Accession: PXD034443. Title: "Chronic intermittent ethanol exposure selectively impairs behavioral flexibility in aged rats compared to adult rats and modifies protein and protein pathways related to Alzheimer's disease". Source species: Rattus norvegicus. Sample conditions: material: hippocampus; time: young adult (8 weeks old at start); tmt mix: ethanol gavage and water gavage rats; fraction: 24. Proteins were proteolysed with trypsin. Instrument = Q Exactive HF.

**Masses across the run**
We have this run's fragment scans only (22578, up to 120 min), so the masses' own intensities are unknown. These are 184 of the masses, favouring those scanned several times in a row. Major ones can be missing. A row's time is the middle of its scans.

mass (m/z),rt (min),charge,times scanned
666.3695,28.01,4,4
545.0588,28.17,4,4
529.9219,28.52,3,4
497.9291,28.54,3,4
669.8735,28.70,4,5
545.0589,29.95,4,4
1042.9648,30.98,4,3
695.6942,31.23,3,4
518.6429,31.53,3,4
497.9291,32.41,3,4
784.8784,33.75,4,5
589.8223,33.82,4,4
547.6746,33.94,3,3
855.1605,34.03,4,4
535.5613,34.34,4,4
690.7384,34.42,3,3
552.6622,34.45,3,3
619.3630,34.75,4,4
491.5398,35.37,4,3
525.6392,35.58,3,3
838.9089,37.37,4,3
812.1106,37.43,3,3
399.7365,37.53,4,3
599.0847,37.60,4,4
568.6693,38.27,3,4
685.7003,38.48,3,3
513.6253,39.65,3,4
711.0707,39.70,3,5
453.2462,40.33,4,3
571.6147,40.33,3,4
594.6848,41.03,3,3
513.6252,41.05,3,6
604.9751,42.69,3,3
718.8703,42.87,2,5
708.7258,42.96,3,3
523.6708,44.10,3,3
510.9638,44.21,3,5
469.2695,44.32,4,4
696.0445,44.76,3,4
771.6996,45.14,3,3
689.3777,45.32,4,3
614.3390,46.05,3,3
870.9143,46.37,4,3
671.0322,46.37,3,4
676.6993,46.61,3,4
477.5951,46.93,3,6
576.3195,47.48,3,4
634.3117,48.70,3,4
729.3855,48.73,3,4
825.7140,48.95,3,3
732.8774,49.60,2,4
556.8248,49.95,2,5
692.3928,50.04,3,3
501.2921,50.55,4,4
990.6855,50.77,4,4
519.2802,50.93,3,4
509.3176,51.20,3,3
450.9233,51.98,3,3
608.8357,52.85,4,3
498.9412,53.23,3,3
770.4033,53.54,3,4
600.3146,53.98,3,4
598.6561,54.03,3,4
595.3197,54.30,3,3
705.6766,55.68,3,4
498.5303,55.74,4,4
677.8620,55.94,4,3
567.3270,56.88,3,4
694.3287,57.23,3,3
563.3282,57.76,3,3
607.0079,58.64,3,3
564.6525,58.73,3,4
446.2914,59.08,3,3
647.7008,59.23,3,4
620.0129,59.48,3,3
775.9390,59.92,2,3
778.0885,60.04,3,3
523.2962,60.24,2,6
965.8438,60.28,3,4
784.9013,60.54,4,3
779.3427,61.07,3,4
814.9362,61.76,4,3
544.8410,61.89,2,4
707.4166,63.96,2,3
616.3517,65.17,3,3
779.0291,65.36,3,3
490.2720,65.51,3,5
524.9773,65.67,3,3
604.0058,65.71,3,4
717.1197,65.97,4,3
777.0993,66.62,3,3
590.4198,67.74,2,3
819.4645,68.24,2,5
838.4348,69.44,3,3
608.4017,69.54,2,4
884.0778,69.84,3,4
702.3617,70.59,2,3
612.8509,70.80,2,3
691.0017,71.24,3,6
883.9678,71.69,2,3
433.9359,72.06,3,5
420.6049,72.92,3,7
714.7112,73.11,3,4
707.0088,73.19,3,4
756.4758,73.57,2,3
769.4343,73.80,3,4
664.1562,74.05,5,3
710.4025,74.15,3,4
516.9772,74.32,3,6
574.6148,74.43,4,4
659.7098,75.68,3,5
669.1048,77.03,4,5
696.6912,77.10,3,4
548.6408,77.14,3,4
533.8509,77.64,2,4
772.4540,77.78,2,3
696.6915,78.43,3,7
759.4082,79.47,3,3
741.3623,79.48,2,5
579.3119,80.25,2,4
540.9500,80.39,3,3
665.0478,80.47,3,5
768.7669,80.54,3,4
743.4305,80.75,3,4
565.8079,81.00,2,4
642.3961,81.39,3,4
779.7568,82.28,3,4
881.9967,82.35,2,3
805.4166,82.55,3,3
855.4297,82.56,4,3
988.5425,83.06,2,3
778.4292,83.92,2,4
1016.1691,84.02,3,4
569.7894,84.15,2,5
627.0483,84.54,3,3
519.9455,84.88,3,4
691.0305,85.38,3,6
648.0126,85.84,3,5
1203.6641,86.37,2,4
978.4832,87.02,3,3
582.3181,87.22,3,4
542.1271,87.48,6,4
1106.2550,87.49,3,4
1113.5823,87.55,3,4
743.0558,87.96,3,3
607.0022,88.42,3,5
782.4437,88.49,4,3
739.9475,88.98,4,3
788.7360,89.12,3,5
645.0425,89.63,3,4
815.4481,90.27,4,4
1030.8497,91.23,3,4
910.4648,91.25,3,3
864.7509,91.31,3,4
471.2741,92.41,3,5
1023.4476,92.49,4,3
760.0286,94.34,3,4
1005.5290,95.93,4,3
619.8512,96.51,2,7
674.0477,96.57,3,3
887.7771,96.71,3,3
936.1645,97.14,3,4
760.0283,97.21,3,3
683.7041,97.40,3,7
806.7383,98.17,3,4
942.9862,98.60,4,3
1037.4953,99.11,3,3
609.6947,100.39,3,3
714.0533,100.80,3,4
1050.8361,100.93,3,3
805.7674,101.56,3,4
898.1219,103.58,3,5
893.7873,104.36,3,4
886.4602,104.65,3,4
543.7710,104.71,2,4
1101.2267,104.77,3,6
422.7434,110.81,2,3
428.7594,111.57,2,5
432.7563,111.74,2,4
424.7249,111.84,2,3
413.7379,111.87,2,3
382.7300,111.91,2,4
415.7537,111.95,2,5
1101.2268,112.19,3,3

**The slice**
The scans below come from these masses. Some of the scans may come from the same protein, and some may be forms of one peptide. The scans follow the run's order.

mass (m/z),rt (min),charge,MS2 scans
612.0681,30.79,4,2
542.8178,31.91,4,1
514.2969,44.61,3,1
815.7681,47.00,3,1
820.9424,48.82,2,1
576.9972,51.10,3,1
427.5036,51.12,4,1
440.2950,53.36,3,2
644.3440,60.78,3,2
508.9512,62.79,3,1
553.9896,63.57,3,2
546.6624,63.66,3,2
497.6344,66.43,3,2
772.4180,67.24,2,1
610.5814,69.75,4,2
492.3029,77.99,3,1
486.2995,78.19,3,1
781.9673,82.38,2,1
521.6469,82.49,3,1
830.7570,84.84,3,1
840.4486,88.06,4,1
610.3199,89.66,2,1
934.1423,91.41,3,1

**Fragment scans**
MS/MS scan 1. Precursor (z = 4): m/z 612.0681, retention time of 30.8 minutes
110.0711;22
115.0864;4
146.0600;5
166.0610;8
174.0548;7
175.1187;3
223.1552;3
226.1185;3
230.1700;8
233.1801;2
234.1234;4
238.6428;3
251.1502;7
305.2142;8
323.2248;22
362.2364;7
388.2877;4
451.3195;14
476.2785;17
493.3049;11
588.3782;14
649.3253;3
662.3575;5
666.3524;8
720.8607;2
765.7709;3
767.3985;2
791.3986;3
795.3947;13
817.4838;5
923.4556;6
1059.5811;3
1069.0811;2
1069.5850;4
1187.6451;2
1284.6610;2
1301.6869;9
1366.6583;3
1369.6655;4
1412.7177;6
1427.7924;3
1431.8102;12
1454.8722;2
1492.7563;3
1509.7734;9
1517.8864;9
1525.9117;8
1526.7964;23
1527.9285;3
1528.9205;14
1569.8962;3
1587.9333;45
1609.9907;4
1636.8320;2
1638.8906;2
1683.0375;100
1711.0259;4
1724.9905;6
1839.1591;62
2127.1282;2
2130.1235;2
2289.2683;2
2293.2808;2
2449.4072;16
Assigned peaks: 451.3195 y1, 588.3782 y2, 817.4838 y4, 1059.5811 y6, 1187.6451 y7, 1301.6869 y8, 1526.7964 y10, 362.2364 b1, 476.2785 b2, 662.3575 b3, 791.3986 b4, 1284.6610 y8-NH3, 1412.7177 y9-NH3, 1509.7734 y10-NH3, 1636.8320 y11-H2O, 110.0711 H immonium, 305.2142 whole tag
First choice: (tmtpro)-GNWEQPQNQNQTQHK(tmtpro)
Estimated confidence: 0.99

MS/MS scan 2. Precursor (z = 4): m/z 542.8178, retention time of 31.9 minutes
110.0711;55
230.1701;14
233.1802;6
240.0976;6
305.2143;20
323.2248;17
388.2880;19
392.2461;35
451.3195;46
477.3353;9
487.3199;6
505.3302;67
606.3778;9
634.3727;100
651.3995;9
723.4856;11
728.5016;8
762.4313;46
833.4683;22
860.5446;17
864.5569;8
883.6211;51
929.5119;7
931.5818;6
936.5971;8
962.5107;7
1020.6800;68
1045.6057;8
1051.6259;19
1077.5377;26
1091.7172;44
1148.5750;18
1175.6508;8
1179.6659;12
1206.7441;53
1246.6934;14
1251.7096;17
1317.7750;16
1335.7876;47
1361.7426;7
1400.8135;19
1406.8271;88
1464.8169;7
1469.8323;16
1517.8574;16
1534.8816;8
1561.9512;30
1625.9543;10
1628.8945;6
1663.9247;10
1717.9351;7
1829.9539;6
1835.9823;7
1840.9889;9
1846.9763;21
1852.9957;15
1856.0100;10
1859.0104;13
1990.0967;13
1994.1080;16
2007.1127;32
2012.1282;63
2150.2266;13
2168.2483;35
Assigned peaks: 451.3195 y1, 883.6211 y2, 1020.6800 y3, 1091.7172 y4, 1206.7441 y5, 1335.7876 y6, 1406.8271 y7, 1534.8816 y8, 1663.9247 y9, 392.2461 b1, 505.3302 b2, 634.3727 b3, 762.4313 b4, 833.4683 b5, 962.5107 b6, 1077.5377 b7, 1148.5750 b8, 1717.9351 b10, 1317.7750 y6-H2O, 1517.8574 y8-NH3, 487.3199 b2-H2O, 477.3353 a2, 606.3778 a3, 2168.2483 p, 110.0711 H immonium, 305.2143 whole tag
First choice: (tmtpro)-SIEQAEDAHK(tmtpro)K(tmtpro)
Estimated confidence: 0.99

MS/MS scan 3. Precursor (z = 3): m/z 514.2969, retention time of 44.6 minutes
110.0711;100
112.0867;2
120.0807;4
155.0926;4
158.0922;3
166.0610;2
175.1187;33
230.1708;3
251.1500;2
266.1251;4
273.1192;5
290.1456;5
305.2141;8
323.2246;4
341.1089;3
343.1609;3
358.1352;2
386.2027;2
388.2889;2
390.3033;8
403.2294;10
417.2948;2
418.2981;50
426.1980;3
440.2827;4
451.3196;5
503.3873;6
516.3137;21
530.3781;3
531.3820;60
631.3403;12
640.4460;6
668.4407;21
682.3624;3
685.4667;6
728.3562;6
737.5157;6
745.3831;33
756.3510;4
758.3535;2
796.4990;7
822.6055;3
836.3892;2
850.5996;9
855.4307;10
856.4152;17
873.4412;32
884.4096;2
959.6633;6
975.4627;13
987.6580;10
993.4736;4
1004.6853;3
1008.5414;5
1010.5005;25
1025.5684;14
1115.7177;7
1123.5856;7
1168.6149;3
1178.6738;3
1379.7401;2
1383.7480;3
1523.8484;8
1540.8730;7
Assigned peaks: 175.1187 y1, 290.1456 y2, 403.2294 y3, 516.3137 y4, 631.3403 y5, 745.3831 y6, 873.4412 y7, 1010.5005 y8, 1123.5856 y9, 418.2981 b1, 531.3820 b2, 668.4407 b3, 796.4990 b4, 1025.5684 b6, 158.0922 y1-NH3, 273.1192 y2-NH3, 386.2027 y3-NH3, 728.3562 y6-NH3, 855.4307 y7-H2O, 856.4152 y7-NH3, 993.4736 y8-NH3, 1008.5414 b6-NH3, 390.3033 a1, 503.3873 a2, 640.4460 a3, 1540.8730 p, 251.1500 IH internal, 266.1251 HQ internal, 343.1609 NDI internal, 358.1352 QND internal, 110.0711 H immonium, 112.0867 R-NH3 immonium, 305.2141 whole tag
First choice: (tmtpro)-LIHQNDIIDR
Estimated confidence: 0.99

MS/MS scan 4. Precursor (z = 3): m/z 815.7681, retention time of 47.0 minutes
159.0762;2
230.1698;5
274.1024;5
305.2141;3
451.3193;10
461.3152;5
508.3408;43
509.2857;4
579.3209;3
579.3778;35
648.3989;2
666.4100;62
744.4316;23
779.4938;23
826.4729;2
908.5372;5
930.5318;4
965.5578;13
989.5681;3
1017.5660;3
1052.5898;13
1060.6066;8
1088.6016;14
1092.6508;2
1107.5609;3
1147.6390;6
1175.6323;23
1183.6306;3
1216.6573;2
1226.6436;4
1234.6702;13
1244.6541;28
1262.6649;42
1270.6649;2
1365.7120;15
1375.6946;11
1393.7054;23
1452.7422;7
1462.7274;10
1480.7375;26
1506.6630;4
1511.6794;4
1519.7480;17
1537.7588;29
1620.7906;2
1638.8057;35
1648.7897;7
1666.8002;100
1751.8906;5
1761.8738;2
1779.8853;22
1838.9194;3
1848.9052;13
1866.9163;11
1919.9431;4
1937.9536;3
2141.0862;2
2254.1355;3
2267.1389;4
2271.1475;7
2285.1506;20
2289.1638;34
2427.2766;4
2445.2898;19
Assigned peaks: 451.3193 y1, 508.3408 y2, 579.3778 y3, 666.4100 y4, 779.4938 y5, 908.5372 y6, 965.5578 y7, 1052.5898 y8, 1183.6306 y9, 1270.6649 y10, 461.3152 b1, 744.4316 b4, 930.5318 b6, 1017.5660 b7, 509.2857 b7 2+, 1088.6016 b8, 1175.6323 b9, 1262.6649 b10, 1393.7054 b11, 1480.7375 b12, 1537.7588 b13, 1666.8002 b14, 1779.8853 b15, 1866.9163 b16, 1937.9536 b17, 648.3989 y4-H2O, 826.4729 b5-NH3, 579.3209 b9-H2O 2+, 1244.6541 b10-H2O, 1375.6946 b11-H2O, 1462.7274 b12-H2O, 1519.7480 b13-H2O, 1648.7897 b14-H2O, 1761.8738 b15-H2O, 1848.9052 b16-H2O, 1919.9431 b17-H2O, 989.5681 a7, 1060.6066 a8, 1147.6390 a9, 1234.6702 a10, 1365.7120 a11, 1452.7422 a12, 1638.8057 a14, 1751.8906 a15, 1838.9194 a16, 2445.2898 p, 159.0762 SA internal, 274.1024 SGE internal, 305.2141 whole tag
First choice: (tmtpro)-RPADVSSASSMSGELSAGK(tmtpro)
Estimated confidence: 0.99

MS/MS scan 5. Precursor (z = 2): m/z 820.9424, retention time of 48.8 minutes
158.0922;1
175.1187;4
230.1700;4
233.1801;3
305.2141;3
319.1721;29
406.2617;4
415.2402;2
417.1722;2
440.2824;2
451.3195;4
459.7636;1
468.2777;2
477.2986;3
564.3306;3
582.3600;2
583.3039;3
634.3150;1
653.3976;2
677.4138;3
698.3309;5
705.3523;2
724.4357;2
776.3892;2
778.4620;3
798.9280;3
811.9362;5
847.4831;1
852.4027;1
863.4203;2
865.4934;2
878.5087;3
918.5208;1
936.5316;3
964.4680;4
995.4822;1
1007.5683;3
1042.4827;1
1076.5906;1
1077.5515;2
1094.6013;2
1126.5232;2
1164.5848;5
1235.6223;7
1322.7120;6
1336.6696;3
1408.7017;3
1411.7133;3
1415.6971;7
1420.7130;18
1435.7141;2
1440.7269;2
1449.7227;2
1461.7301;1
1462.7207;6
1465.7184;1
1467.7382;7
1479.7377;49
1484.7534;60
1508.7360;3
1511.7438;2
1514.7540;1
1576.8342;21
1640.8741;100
Assigned peaks: 175.1187 y1, 319.1721 y3, 634.3150 y6, 705.3523 y7, 776.3892 y8, 863.4203 y9, 964.4680 y10, 1077.5515 y11, 1164.5848 y12, 1235.6223 y13, 406.2617 b1, 477.2986 b2, 564.3306 b3, 677.4138 b4, 778.4620 b5, 865.4934 b6, 936.5316 b7, 1007.5683 b8, 1094.6013 b9, 1322.7120 b11, 158.0922 y1-NH3, 417.1722 y4-NH3, 847.4831 b6-H2O, 918.5208 b7-H2O, 1076.5906 b9-H2O, 811.9362 p-H2O 2+, 1640.8741 p, 305.2141 whole tag
First choice: (tmtpro)-TASLTSAASIDGSR
Estimated confidence: 0.99

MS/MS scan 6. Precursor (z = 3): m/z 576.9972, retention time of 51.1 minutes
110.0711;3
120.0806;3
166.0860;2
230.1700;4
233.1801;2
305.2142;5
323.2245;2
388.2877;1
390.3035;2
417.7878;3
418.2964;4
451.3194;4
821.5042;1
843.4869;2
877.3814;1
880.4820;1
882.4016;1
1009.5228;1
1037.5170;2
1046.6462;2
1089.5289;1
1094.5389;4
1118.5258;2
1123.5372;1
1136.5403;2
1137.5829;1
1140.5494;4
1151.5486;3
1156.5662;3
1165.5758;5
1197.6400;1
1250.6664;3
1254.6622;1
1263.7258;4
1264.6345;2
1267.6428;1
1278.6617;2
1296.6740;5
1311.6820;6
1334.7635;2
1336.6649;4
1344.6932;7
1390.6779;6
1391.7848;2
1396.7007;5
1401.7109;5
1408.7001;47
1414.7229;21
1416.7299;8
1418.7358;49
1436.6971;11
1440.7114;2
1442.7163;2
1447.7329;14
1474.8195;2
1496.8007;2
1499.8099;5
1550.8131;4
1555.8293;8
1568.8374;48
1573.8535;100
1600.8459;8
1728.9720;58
Assigned peaks: 451.3194 y1, 843.4869 y4, 1197.6400 y7, 1254.6622 y8, 1311.6820 y9, 418.2964 b1, 1037.5170 b7, 1165.5758 b8, 1278.6617 b9, 390.3035 a1, 1009.5228 a7, 1137.5829 a8, 1250.6664 a9, 1728.9720 p, 305.2142 whole tag
First choice: (tmtpro)-LGGPQEEQIK(tmtpro) with a sodium ion in place of a proton (+21.982 Da); the site is not settled
Estimated confidence: 0.40

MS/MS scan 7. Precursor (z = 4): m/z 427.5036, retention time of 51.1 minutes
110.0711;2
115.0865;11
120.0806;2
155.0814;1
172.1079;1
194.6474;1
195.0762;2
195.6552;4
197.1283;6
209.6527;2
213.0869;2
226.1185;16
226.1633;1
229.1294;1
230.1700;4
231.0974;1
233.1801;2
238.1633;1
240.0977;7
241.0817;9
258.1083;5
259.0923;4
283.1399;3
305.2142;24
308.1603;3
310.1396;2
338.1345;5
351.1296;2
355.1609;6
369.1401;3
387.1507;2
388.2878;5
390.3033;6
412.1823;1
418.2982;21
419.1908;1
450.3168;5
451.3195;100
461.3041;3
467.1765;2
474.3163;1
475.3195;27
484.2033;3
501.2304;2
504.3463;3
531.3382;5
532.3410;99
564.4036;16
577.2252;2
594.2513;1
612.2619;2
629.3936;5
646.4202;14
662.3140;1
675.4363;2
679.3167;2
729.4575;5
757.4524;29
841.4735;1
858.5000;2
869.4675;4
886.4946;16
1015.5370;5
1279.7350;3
Assigned peaks: 451.3195 y1, 226.1633 y1 2+, 564.4036 y2, 418.2982 b1, 475.3195 b2, 532.3410 b3, 629.3936 b4, 757.4524 b5, 886.4946 b6, 1015.5370 b7, 675.4363 y3-NH3, 869.4675 b6-NH3, 390.3033 a1, 504.3463 a3, 729.4575 a5, 858.5000 a6, 155.0814 GP internal, 226.1185 PQ internal, 231.0974 EE-CO internal, 240.0977 QE-H2O internal, 241.0817 EE-H2O internal, 258.1083 QE internal, 259.0923 EE internal, 283.1399 GPQ internal, 355.1609 PQE internal, 369.1401 QEE-H2O internal, 387.1507 QEE internal, 412.1823 GPQE internal, 484.2033 PQEE internal, 612.2619 PQEEQ internal, 305.2142 whole tag
First choice: (tmtpro)-LGGPQEEQIK(tmtpro)
Estimated confidence: 0.99

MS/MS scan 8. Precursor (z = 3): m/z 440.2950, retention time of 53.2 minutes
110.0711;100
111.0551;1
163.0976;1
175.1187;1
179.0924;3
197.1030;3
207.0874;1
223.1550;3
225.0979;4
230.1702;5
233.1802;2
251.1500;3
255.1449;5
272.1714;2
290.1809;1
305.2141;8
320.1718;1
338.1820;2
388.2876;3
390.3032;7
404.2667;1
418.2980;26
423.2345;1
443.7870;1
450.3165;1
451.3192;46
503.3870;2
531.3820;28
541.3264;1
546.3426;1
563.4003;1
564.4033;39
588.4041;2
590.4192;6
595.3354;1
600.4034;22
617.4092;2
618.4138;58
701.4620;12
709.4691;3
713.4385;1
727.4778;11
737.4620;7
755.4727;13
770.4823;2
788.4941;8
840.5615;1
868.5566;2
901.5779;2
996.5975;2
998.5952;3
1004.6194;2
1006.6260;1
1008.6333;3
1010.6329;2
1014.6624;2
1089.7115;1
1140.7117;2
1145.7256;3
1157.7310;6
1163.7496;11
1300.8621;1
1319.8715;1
Assigned peaks: none made
First choice: unknown

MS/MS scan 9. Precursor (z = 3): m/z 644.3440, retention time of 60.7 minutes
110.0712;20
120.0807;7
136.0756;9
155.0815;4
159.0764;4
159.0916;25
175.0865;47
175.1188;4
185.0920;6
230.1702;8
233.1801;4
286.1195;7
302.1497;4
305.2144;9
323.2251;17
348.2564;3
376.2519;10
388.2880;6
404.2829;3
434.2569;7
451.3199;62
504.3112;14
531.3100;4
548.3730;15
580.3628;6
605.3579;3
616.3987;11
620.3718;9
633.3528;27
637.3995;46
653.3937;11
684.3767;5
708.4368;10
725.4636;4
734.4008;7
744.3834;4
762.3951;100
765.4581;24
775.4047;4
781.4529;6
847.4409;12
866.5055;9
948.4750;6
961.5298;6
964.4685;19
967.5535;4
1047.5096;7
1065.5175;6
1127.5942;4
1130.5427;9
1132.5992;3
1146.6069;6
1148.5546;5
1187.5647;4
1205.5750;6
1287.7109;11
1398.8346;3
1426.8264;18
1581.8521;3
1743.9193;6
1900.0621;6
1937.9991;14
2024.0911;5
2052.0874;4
Assigned peaks: none made
First choice: unknown

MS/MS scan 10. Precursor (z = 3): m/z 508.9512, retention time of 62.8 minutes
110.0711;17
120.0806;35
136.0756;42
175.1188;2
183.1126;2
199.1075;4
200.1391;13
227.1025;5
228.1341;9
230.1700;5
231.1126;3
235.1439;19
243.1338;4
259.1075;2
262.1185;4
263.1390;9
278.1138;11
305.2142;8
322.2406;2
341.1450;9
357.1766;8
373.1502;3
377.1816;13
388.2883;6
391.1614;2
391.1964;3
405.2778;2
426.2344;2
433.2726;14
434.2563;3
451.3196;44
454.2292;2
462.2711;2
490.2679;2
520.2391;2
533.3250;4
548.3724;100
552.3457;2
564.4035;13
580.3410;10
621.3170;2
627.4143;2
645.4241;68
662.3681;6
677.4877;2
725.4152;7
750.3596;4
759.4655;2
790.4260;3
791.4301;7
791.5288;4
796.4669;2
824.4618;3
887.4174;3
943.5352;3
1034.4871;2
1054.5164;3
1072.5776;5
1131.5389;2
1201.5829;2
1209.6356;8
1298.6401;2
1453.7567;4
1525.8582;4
Assigned peaks: 451.3196 y1, 548.3724 y2, 645.4241 y3, 759.4655 y4, 263.1390 b2, 377.1816 b3, 490.2679 b4, 627.4143 y3-H2O, 235.1439 a2, 462.2711 a4, 200.1391 NI-CO internal, 228.1341 NI internal, 243.1338 IE internal, 262.1185 FN internal, 278.1138 YN internal, 357.1766 NIE internal, 373.1502 EFN-H2O internal, 391.1614 EFN internal, 391.1964 YNI internal, 520.2391 YNIE internal, 120.0806 F immonium, 136.0756 Y immonium, 305.2142 whole tag
First choice: VYNIEFNPPK(tmtpro)
Estimated confidence: 0.99

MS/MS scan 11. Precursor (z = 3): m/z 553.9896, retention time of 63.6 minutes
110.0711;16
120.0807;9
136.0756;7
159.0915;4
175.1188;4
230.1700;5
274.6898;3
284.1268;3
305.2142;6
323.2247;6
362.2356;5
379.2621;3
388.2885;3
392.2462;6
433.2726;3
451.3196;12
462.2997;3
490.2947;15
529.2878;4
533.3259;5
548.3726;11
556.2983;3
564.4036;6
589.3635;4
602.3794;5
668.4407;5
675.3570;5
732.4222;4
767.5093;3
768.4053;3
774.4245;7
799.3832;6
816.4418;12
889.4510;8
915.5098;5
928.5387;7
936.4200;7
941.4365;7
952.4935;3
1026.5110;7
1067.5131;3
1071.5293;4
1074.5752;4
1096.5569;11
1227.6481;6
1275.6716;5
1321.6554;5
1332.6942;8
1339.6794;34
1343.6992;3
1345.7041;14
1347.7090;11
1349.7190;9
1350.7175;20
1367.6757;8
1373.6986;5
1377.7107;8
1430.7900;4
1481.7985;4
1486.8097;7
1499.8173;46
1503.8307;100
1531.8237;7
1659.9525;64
Assigned peaks: 451.3196 y1, 564.4036 y2, 928.5387 y6, 433.2726 b1, 732.4222 b4, 1096.5569 b8, 1659.9525 p, 305.2142 whole tag
First choice: (tmtpro)-QAVEGLGDLK(tmtpro) with a sodium ion in place of a proton (+21.982 Da) (unlocalised)
Estimated confidence: 0.40

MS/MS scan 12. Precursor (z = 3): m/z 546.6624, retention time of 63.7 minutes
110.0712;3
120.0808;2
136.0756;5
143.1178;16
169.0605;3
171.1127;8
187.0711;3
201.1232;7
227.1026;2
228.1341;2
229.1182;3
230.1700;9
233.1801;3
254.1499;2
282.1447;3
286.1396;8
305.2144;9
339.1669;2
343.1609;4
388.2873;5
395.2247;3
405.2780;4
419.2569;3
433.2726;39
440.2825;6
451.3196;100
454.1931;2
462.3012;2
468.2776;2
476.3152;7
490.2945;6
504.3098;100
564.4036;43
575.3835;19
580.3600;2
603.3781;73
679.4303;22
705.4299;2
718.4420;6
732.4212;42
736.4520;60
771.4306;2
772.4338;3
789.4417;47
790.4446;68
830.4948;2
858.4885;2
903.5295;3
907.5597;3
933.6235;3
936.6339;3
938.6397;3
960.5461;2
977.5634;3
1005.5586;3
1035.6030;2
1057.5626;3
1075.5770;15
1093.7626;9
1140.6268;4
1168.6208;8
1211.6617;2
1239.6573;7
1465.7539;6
Assigned peaks: 451.3196 y1, 564.4036 y2, 679.4303 y3, 736.4520 y4, 1035.6030 y7, 433.2726 b1, 504.3098 b2, 603.3781 b3, 732.4212 b4, 789.4417 b5, 718.4420 y4-H2O, 771.4306 b5-H2O, 405.2780 a1, 476.3152 a2, 575.3835 a3, 143.1178 AV-CO internal, 169.0605 EG-H2O internal, 171.1127 AV internal, 187.0711 EG internal, 201.1232 VE-CO internal, 228.1341 GLG internal, 229.1182 VE internal, 286.1396 VEG internal, 343.1609 GLGD internal, 305.2144 whole tag
First choice: (tmtpro)-QAVEGLGDLK(tmtpro)
Estimated confidence: 0.99

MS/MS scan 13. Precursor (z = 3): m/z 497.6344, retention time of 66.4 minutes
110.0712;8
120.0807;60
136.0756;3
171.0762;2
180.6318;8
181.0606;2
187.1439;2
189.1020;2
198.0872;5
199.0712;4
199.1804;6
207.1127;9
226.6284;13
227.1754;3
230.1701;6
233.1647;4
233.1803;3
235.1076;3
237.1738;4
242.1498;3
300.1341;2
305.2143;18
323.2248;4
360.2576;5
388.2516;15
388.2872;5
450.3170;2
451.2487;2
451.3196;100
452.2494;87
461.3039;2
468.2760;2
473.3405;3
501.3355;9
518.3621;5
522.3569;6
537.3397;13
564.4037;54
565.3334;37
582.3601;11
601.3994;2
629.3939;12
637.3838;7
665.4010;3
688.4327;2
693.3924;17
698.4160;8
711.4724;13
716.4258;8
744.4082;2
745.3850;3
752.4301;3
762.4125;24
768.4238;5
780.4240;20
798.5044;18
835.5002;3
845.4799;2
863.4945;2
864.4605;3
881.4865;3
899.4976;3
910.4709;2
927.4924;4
Assigned peaks: 451.3196 y1, 564.4037 y2, 711.4724 y3, 798.5044 y4, 452.2494 b1, 565.3334 b2, 693.3924 b3, 780.4240 b4, 927.4924 b5, 501.3355 b2-CH4SO, 629.3939 b3-CH4SO, 716.4258 b4-CH4SO, 762.4125 b4-H2O, 863.4945 b5-CH4SO, 910.4709 b5-NH3, 537.3397 a2, 665.4010 a3, 752.4301 a4, 899.4976 a5, 207.1127 SF-CO internal, 235.1076 SF internal, 242.1498 LQ internal, 120.0807 F immonium, 305.2143 whole tag
First choice: (tmtpro)-M(ox)LQSFIK(tmtpro)
Estimated confidence: 0.99

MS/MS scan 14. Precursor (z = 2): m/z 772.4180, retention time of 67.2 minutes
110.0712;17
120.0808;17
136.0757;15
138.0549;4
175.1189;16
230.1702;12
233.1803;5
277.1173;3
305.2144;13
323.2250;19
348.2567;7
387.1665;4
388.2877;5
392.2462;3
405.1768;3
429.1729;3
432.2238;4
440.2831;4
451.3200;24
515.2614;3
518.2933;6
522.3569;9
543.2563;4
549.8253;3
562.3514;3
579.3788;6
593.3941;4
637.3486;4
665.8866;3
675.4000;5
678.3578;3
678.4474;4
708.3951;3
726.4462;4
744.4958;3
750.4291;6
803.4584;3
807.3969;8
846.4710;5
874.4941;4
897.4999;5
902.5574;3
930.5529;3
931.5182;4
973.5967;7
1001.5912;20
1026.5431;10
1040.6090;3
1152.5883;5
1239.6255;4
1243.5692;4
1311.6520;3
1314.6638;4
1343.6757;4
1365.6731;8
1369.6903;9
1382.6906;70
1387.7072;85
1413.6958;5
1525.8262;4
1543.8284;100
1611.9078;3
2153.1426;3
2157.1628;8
Assigned peaks: 175.1189 y1, 518.2933 y4, 1152.5883 y10, 392.2462 b1, 637.3486 b4, 750.4291 b5, 897.4999 b6, 1026.5431 b7, 1543.8284 p, 120.0808 F immonium, 305.2144 whole tag
First choice: (tmtpro)-SSASLFEITER
Estimated confidence: 0.90

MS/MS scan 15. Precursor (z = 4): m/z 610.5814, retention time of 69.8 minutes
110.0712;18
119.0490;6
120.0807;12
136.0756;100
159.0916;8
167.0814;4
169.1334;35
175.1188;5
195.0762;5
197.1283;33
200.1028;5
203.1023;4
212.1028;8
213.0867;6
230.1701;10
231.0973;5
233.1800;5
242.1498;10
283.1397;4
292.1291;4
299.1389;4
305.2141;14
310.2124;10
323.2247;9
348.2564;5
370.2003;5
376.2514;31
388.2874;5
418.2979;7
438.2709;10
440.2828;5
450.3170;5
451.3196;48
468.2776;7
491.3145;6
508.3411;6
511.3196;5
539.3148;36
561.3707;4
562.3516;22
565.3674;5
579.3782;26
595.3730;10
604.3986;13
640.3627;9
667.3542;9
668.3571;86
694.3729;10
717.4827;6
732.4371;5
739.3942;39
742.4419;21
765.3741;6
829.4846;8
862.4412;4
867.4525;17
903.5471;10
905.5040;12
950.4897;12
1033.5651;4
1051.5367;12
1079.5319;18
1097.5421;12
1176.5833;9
Assigned peaks: 451.3196 y1, 579.3782 y2, 742.4419 y3, 905.5040 y4, 1033.5651 y5, 376.2514 b1, 539.3148 b2, 668.3571 b3, 739.3942 b4, 867.4525 b5, 1097.5421 b7, 561.3707 y2-H2O, 562.3516 y2-NH3, 950.4897 b6-H2O, 1079.5319 b7-H2O, 1176.5833 b8-H2O, 348.2564 a1, 511.3196 a2, 640.3627 a3, 169.1334 PV-CO internal, 197.1283 PV internal, 200.1028 AQ internal, 203.1023 TE-CO internal, 213.0867 TE-H2O internal, 231.0973 TE internal, 242.1498 LQ internal, 292.1291 QY internal, 310.2124 PVL internal, 438.2709 PVLQ internal, 136.0756 Y immonium, 305.2141 whole tag
First choice: (tmtpro)-AYEAQTEPVLQYYQK(tmtpro)
Estimated confidence: 0.99

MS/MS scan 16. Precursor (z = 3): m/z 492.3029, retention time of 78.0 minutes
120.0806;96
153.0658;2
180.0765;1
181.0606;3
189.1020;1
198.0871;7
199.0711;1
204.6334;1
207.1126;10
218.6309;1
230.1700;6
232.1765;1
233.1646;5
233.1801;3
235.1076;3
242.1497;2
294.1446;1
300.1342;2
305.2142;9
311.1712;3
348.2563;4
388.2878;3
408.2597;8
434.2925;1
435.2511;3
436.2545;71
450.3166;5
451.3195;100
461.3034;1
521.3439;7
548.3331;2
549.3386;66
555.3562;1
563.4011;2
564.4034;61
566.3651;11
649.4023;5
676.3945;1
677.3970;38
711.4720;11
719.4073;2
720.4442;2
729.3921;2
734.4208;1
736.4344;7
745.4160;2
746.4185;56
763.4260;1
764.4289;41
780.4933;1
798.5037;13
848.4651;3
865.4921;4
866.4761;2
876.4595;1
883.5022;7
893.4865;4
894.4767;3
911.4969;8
Against scan 13, the neutral mass is about 15.99 Da lighter. The peaks in common include that scan's y1, y2, y3 and y4. Shifted by that mass: that scan's b1 to 436.2545, b2 to 549.3386, b3 to 677.3970, b4 to 764.4289, b5 to 911.4969.
Assigned peaks: 451.3195 y1, 564.4034 y2, 711.4720 y3, 798.5037 y4, 436.2545 b1, 549.3386 b2, 677.3970 b3, 764.4289 b4, 911.4969 b5, 434.2925 y1-NH3, 780.4933 y4-H2O, 746.4185 b4-H2O, 893.4865 b5-H2O, 894.4767 b5-NH3, 408.2597 a1, 521.3439 a2, 649.4023 a3, 736.4344 a4, 883.5022 a5, 207.1126 SF-CO internal, 235.1076 SF internal, 242.1497 LQ internal, 120.0806 F immonium, 305.2142 whole tag
First choice: (tmtpro)-MLQSFIK(tmtpro)
Estimated confidence: 0.99

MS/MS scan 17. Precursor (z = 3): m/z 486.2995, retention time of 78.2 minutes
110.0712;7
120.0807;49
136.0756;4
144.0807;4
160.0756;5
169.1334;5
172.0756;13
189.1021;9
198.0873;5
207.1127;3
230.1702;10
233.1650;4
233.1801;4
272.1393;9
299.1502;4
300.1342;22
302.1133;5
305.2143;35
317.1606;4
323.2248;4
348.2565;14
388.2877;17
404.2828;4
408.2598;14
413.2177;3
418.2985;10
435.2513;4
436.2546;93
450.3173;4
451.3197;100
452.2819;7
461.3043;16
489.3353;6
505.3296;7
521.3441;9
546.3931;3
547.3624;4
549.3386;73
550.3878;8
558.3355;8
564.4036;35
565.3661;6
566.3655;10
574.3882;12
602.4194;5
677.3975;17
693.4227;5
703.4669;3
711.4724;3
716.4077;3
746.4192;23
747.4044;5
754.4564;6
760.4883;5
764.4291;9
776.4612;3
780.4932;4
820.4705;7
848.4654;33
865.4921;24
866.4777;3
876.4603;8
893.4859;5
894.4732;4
Compared with scan 16, this peptide measures about 18.01 Da lighter. Recurring here: scan 16's b1, b2, b3, y1, y2 and y3. Shifted by that mass: that scan's b4 to 746.4192, b5 to 893.4859, y4 to 780.4932.
Assigned peaks: 451.3197 y1, 564.4036 y2, 711.4724 y3, 780.4932 y4, 436.2546 b1, 549.3386 b2, 677.3975 b3, 746.4192 b4, 893.4859 b5, 546.3931 y2-H2O, 876.4603 b5-NH3, 408.2598 a1, 521.3441 a2, 865.4921 a5, 198.0873 QS(-h2o) internal, 120.0807 F immonium, 305.2143 whole tag
First choice: (tmtpro)-MLQS(-h2o)FIK(tmtpro)
Estimated confidence: 0.85

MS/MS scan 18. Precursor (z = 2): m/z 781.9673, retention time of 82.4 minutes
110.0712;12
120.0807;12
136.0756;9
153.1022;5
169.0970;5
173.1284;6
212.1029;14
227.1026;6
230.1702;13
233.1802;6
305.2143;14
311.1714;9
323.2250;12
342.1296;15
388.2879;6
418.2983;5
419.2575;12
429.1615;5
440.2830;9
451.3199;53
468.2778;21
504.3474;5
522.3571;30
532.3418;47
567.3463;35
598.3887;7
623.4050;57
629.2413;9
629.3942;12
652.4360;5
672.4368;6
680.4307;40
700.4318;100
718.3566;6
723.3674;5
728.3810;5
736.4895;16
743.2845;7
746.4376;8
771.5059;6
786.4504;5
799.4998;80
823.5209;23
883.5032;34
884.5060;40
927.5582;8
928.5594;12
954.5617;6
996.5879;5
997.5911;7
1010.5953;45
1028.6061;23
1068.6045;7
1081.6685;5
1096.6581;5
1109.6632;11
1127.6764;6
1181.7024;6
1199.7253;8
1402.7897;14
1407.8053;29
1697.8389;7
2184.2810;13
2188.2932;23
Assigned peaks: 451.3199 y1, 598.3887 y2, 786.4504 y4, 883.5032 y5, 996.5879 y6, 468.2778 b1, 567.3463 b2, 680.4307 b3, 440.2830 a1, 652.4360 a3, 120.0807 F immonium, 136.0756 Y immonium, 305.2143 whole tag
First choice: (tmtpro)-YVIPGMFK(tmtpro)
Estimated confidence: 0.99

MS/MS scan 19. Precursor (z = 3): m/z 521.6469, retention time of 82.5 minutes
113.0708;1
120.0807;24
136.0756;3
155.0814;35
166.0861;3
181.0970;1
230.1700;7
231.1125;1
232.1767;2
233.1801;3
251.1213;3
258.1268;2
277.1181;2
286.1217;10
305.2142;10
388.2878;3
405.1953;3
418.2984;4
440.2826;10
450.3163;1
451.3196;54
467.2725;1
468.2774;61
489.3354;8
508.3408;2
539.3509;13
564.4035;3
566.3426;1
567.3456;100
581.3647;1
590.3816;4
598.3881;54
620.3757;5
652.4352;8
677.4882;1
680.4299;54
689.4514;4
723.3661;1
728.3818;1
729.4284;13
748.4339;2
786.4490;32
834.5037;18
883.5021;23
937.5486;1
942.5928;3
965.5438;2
The same neutral mass as scan 18, in a different charge state and at about the same time. Shared peaks include that scan's b1, b2, b3, y1, y2, y4 and y5.
Assigned peaks: 451.3196 y1, 598.3881 y2, 729.4284 y3, 786.4490 y4, 883.5021 y5, 468.2774 b1, 567.3456 b2, 680.4299 b3, 834.5037 b5, 965.5438 b6, 581.3647 y2-NH3, 440.2826 a1, 539.3509 a2, 652.4352 a3, 937.5486 a6, 155.0814 PG internal, 286.1217 PGM internal, 120.0807 F immonium, 136.0756 Y immonium, 305.2142 whole tag
First choice: (tmtpro)-YVIPGMFK(tmtpro)
Estimated confidence: 0.99

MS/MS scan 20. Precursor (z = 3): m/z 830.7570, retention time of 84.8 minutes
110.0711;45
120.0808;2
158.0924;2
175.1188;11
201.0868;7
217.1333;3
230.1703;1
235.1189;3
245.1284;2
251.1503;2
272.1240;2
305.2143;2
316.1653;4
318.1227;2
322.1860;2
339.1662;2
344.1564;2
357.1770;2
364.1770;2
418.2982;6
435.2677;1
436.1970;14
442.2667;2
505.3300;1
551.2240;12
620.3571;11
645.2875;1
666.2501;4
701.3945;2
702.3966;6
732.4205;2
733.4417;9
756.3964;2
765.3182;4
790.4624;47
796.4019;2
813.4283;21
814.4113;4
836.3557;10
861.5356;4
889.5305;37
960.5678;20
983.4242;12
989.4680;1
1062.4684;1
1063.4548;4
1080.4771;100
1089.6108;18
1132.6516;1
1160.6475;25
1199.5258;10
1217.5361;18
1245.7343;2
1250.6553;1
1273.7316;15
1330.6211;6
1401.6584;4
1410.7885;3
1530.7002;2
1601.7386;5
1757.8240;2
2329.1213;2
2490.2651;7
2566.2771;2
Assigned peaks: 175.1188 y1, 436.1970 y3, 551.2240 y4, 666.2501 y5, 765.3182 y6, 836.3557 y7, 983.4242 y8, 1080.4771 y9, 1217.5361 y10, 1330.6211 y11, 1401.6584 y12, 1530.7002 y13, 1601.7386 y14, 1757.8240 y16, 418.2982 b1, 505.3300 b2, 620.3571 b3, 733.4417 b4, 790.4624 b5, 889.5305 b6, 960.5678 b7, 1089.6108 b8, 1160.6475 b9, 1273.7316 b10, 1410.7885 b11, 158.0924 y1-NH3, 318.1227 y2-NH3, 1062.4684 y9-H2O, 1063.4548 y9-NH3, 1199.5258 y10-H2O, 861.5356 a6, 1132.6516 a9, 1245.7343 a10, 2490.2651 p, 201.0868 AE internal, 217.1333 PF-CO internal, 235.1189 HP internal, 245.1284 PF internal, 251.1503 LH internal, 272.1240 AEA internal, 316.1653 PFA internal, 322.1860 ALH internal, 357.1770 GVAE internal, 645.2875 PFAVDD internal, 110.0711 H immonium, 120.0808 F immonium, 305.2143 whole tag
First choice: (tmtpro)-ISDLGVAEALHPFAVDDTC(cam)R
Estimated confidence: 0.99

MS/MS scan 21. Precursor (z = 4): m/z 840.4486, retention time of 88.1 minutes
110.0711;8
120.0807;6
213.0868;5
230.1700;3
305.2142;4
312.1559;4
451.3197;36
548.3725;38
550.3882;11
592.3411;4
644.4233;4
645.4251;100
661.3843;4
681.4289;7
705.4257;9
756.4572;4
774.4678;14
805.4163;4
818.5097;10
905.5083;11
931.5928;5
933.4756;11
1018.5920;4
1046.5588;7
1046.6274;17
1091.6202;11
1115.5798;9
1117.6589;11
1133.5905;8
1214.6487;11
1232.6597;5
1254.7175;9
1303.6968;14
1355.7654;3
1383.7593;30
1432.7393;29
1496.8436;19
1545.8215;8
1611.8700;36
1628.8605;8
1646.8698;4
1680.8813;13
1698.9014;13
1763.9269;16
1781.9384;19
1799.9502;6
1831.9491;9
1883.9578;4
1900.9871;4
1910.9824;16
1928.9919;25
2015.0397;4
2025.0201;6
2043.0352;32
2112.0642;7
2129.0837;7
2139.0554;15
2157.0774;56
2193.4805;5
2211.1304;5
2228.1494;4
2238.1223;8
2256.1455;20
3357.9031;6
Assigned peaks: 451.3197 y1, 548.3725 y2, 645.4251 y3, 774.4678 y4, 592.3411 b2, 705.4257 b3, 818.5097 b4, 931.5928 b5, 1046.6274 b6, 1117.6589 b7, 1254.7175 b8, 1383.7593 b9, 1496.8436 b10, 1611.8700 b11, 1698.9014 b12, 1799.9502 b13, 1928.9919 b14, 2043.0352 b15, 2157.0774 b16, 2256.1455 b17, 756.4572 y4-H2O, 1680.8813 b12-H2O, 1781.9384 b13-H2O, 1910.9824 b14-H2O, 2025.0201 b15-H2O, 2139.0554 b16-H2O, 2238.1223 b17-H2O, 1355.7654 a9, 1900.9871 a14, 2015.0397 a15, 2129.0837 a16, 2228.1494 a17, 110.0711 H immonium, 305.2142 whole tag
First choice: (tmtpro)-WTILLDAHEIDSTENNVVETEPPK(tmtpro)
Estimated confidence: 0.99

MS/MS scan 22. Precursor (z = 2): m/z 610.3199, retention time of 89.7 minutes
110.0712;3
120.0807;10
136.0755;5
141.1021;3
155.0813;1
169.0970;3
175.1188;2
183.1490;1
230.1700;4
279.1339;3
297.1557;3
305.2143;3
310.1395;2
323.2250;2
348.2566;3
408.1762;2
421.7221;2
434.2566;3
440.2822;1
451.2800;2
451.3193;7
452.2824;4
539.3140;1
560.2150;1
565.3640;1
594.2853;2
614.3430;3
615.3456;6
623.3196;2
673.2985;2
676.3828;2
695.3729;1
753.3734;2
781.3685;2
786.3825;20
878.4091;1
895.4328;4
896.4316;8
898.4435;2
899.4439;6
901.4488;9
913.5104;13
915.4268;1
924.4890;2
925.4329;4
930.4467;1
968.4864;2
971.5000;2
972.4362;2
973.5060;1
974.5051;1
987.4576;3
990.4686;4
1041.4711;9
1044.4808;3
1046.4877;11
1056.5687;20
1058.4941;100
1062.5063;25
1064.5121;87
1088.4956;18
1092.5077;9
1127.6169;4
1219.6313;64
Assigned peaks: 175.1188 y1, 560.2150 y4, 673.2985 y5, 786.3825 y6, 434.2566 b1, 898.4435 b5, 1219.6313 p, 120.0807 F immonium, 305.2143 whole tag
First choice: (tmtpro)-ELLC(triox)SFR
Estimated confidence: 0.40

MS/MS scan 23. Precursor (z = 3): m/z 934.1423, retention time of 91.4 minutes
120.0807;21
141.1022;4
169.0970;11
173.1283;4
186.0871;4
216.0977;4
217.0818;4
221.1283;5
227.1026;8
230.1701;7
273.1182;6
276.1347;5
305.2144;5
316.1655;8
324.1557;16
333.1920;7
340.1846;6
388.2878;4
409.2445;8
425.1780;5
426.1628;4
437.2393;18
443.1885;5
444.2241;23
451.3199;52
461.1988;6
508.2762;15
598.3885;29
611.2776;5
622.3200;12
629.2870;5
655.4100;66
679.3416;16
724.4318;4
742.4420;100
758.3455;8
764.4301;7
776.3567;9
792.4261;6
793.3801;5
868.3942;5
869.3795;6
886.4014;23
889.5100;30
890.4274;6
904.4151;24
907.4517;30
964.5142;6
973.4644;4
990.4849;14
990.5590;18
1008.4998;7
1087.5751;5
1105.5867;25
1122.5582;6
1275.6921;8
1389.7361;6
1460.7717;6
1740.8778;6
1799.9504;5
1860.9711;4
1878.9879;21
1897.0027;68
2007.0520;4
Assigned peaks: 451.3199 y1, 598.3885 y2, 655.4100 y3, 742.4420 y4, 889.5100 y5, 990.5590 y6, 1105.5867 y7, 1275.6921 y9, 1389.7361 y10, 1460.7717 y11, 1799.9504 y14, 1897.0027 y15, 461.1988 b5, 629.2870 b7, 776.3567 b8, 904.4151 b9, 724.4318 y4-H2O, 1087.5751 y7-H2O, 1878.9879 y15-H2O, 2007.0520 y16-H2O, 443.1885 b5-H2O, 611.2776 b7-H2O, 758.3455 b8-H2O, 886.4014 b9-H2O, 141.1022 PA-CO internal, 169.0970 PA internal, 186.0871 QG internal, 216.0977 SQ internal, 217.0818 DT internal, 227.1026 PE internal, 273.1182 SQG internal, 276.1347 FQ internal, 316.1655 PAF internal, 324.1557 PPE internal, 340.1846 PEI internal, 437.2393 PPEI internal, 444.2241 PAFQ internal, 508.2762 PPEIA internal, 622.3200 PPEIAN internal, 120.0807 F immonium, 305.2144 whole tag
First choice: TSQGSPAFQPPEIANGLDTFSGFK(tmtpro)
Estimated confidence: 0.99

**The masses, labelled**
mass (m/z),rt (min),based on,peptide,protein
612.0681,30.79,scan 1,(tmtpro)-GNWEQPQNQNQTQHK(tmtpro),Ubap2l
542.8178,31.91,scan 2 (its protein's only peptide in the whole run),(tmtpro)-SIEQAEDAHK(tmtpro)K(tmtpro),Hivep2 (rests on one peptide)
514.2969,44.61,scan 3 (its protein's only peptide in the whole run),(tmtpro)-LIHQNDIIDR,Agtpbp1 (rests on one peptide)
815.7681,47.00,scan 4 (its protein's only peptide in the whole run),(tmtpro)-RPADVSSASSMSGELSAGK(tmtpro),Usp8 (rests on one peptide)
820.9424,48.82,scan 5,(tmtpro)-TASLTSAASIDGSR,Ndrg2
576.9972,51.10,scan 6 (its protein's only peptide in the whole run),(tmtpro)-LGGPQEEQIK(tmtpro) + a sodium ion in place of a proton (+21.982 Da) (site open) (only a guess),"Taldo1, if the peptide is right (rests on one peptide)"
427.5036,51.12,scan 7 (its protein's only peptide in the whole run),(tmtpro)-LGGPQEEQIK(tmtpro),Taldo1 (rests on one peptide)
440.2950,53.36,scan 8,unknown,-
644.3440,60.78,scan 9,unknown,-
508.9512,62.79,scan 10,VYNIEFNPPK(tmtpro),Ak3
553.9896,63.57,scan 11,"(tmtpro)-QAVEGLGDLK(tmtpro), carrying a sodium ion in place of a proton (+21.982 Da) at an undetermined site (only a guess)","Hars1, if the peptide is right"
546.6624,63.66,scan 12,(tmtpro)-QAVEGLGDLK(tmtpro),Hars1
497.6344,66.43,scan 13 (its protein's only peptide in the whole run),(tmtpro)-M(ox)LQSFIK(tmtpro),Atp5mpl (rests on one peptide)
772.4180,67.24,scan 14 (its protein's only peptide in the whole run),(tmtpro)-SSASLFEITER,Tmem104 (rests on one peptide)
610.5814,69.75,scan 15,(tmtpro)-AYEAQTEPVLQYYQK(tmtpro),Ak3
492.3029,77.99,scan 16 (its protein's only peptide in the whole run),(tmtpro)-MLQSFIK(tmtpro),Atp5mpl (rests on one peptide)
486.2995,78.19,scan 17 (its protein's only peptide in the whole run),(tmtpro)-MLQS(-h2o)FIK(tmtpro),Atp5mpl (rests on one peptide)
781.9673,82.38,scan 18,(tmtpro)-YVIPGMFK(tmtpro),Aco1
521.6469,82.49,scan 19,(tmtpro)-YVIPGMFK(tmtpro),Aco1
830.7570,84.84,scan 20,(tmtpro)-ISDLGVAEALHPFAVDDTC(cam)R,Stk11
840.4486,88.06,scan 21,(tmtpro)-WTILLDAHEIDSTENNVVETEPPK(tmtpro),Dgkq
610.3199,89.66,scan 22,(tmtpro)-ELLC(triox)SFR (only a guess),"Dgkq, if the peptide is right"
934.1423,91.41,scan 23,TSQGSPAFQPPEIANGLDTFSGFK(tmtpro),Stk11

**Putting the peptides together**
- Scans 10 and 15: 2 peptides of GTP:AMP phosphotransferase AK3, mitochondrial (Ak3, P29411). These scans cover residues 137-146 and 175-189 of its 227 residues.
- Scans 20 and 23: 2 peptides of Serine/threonine-protein kinase STK11 (Stk11, D4AE59). These scans cover residues 192-235 of its 436 residues.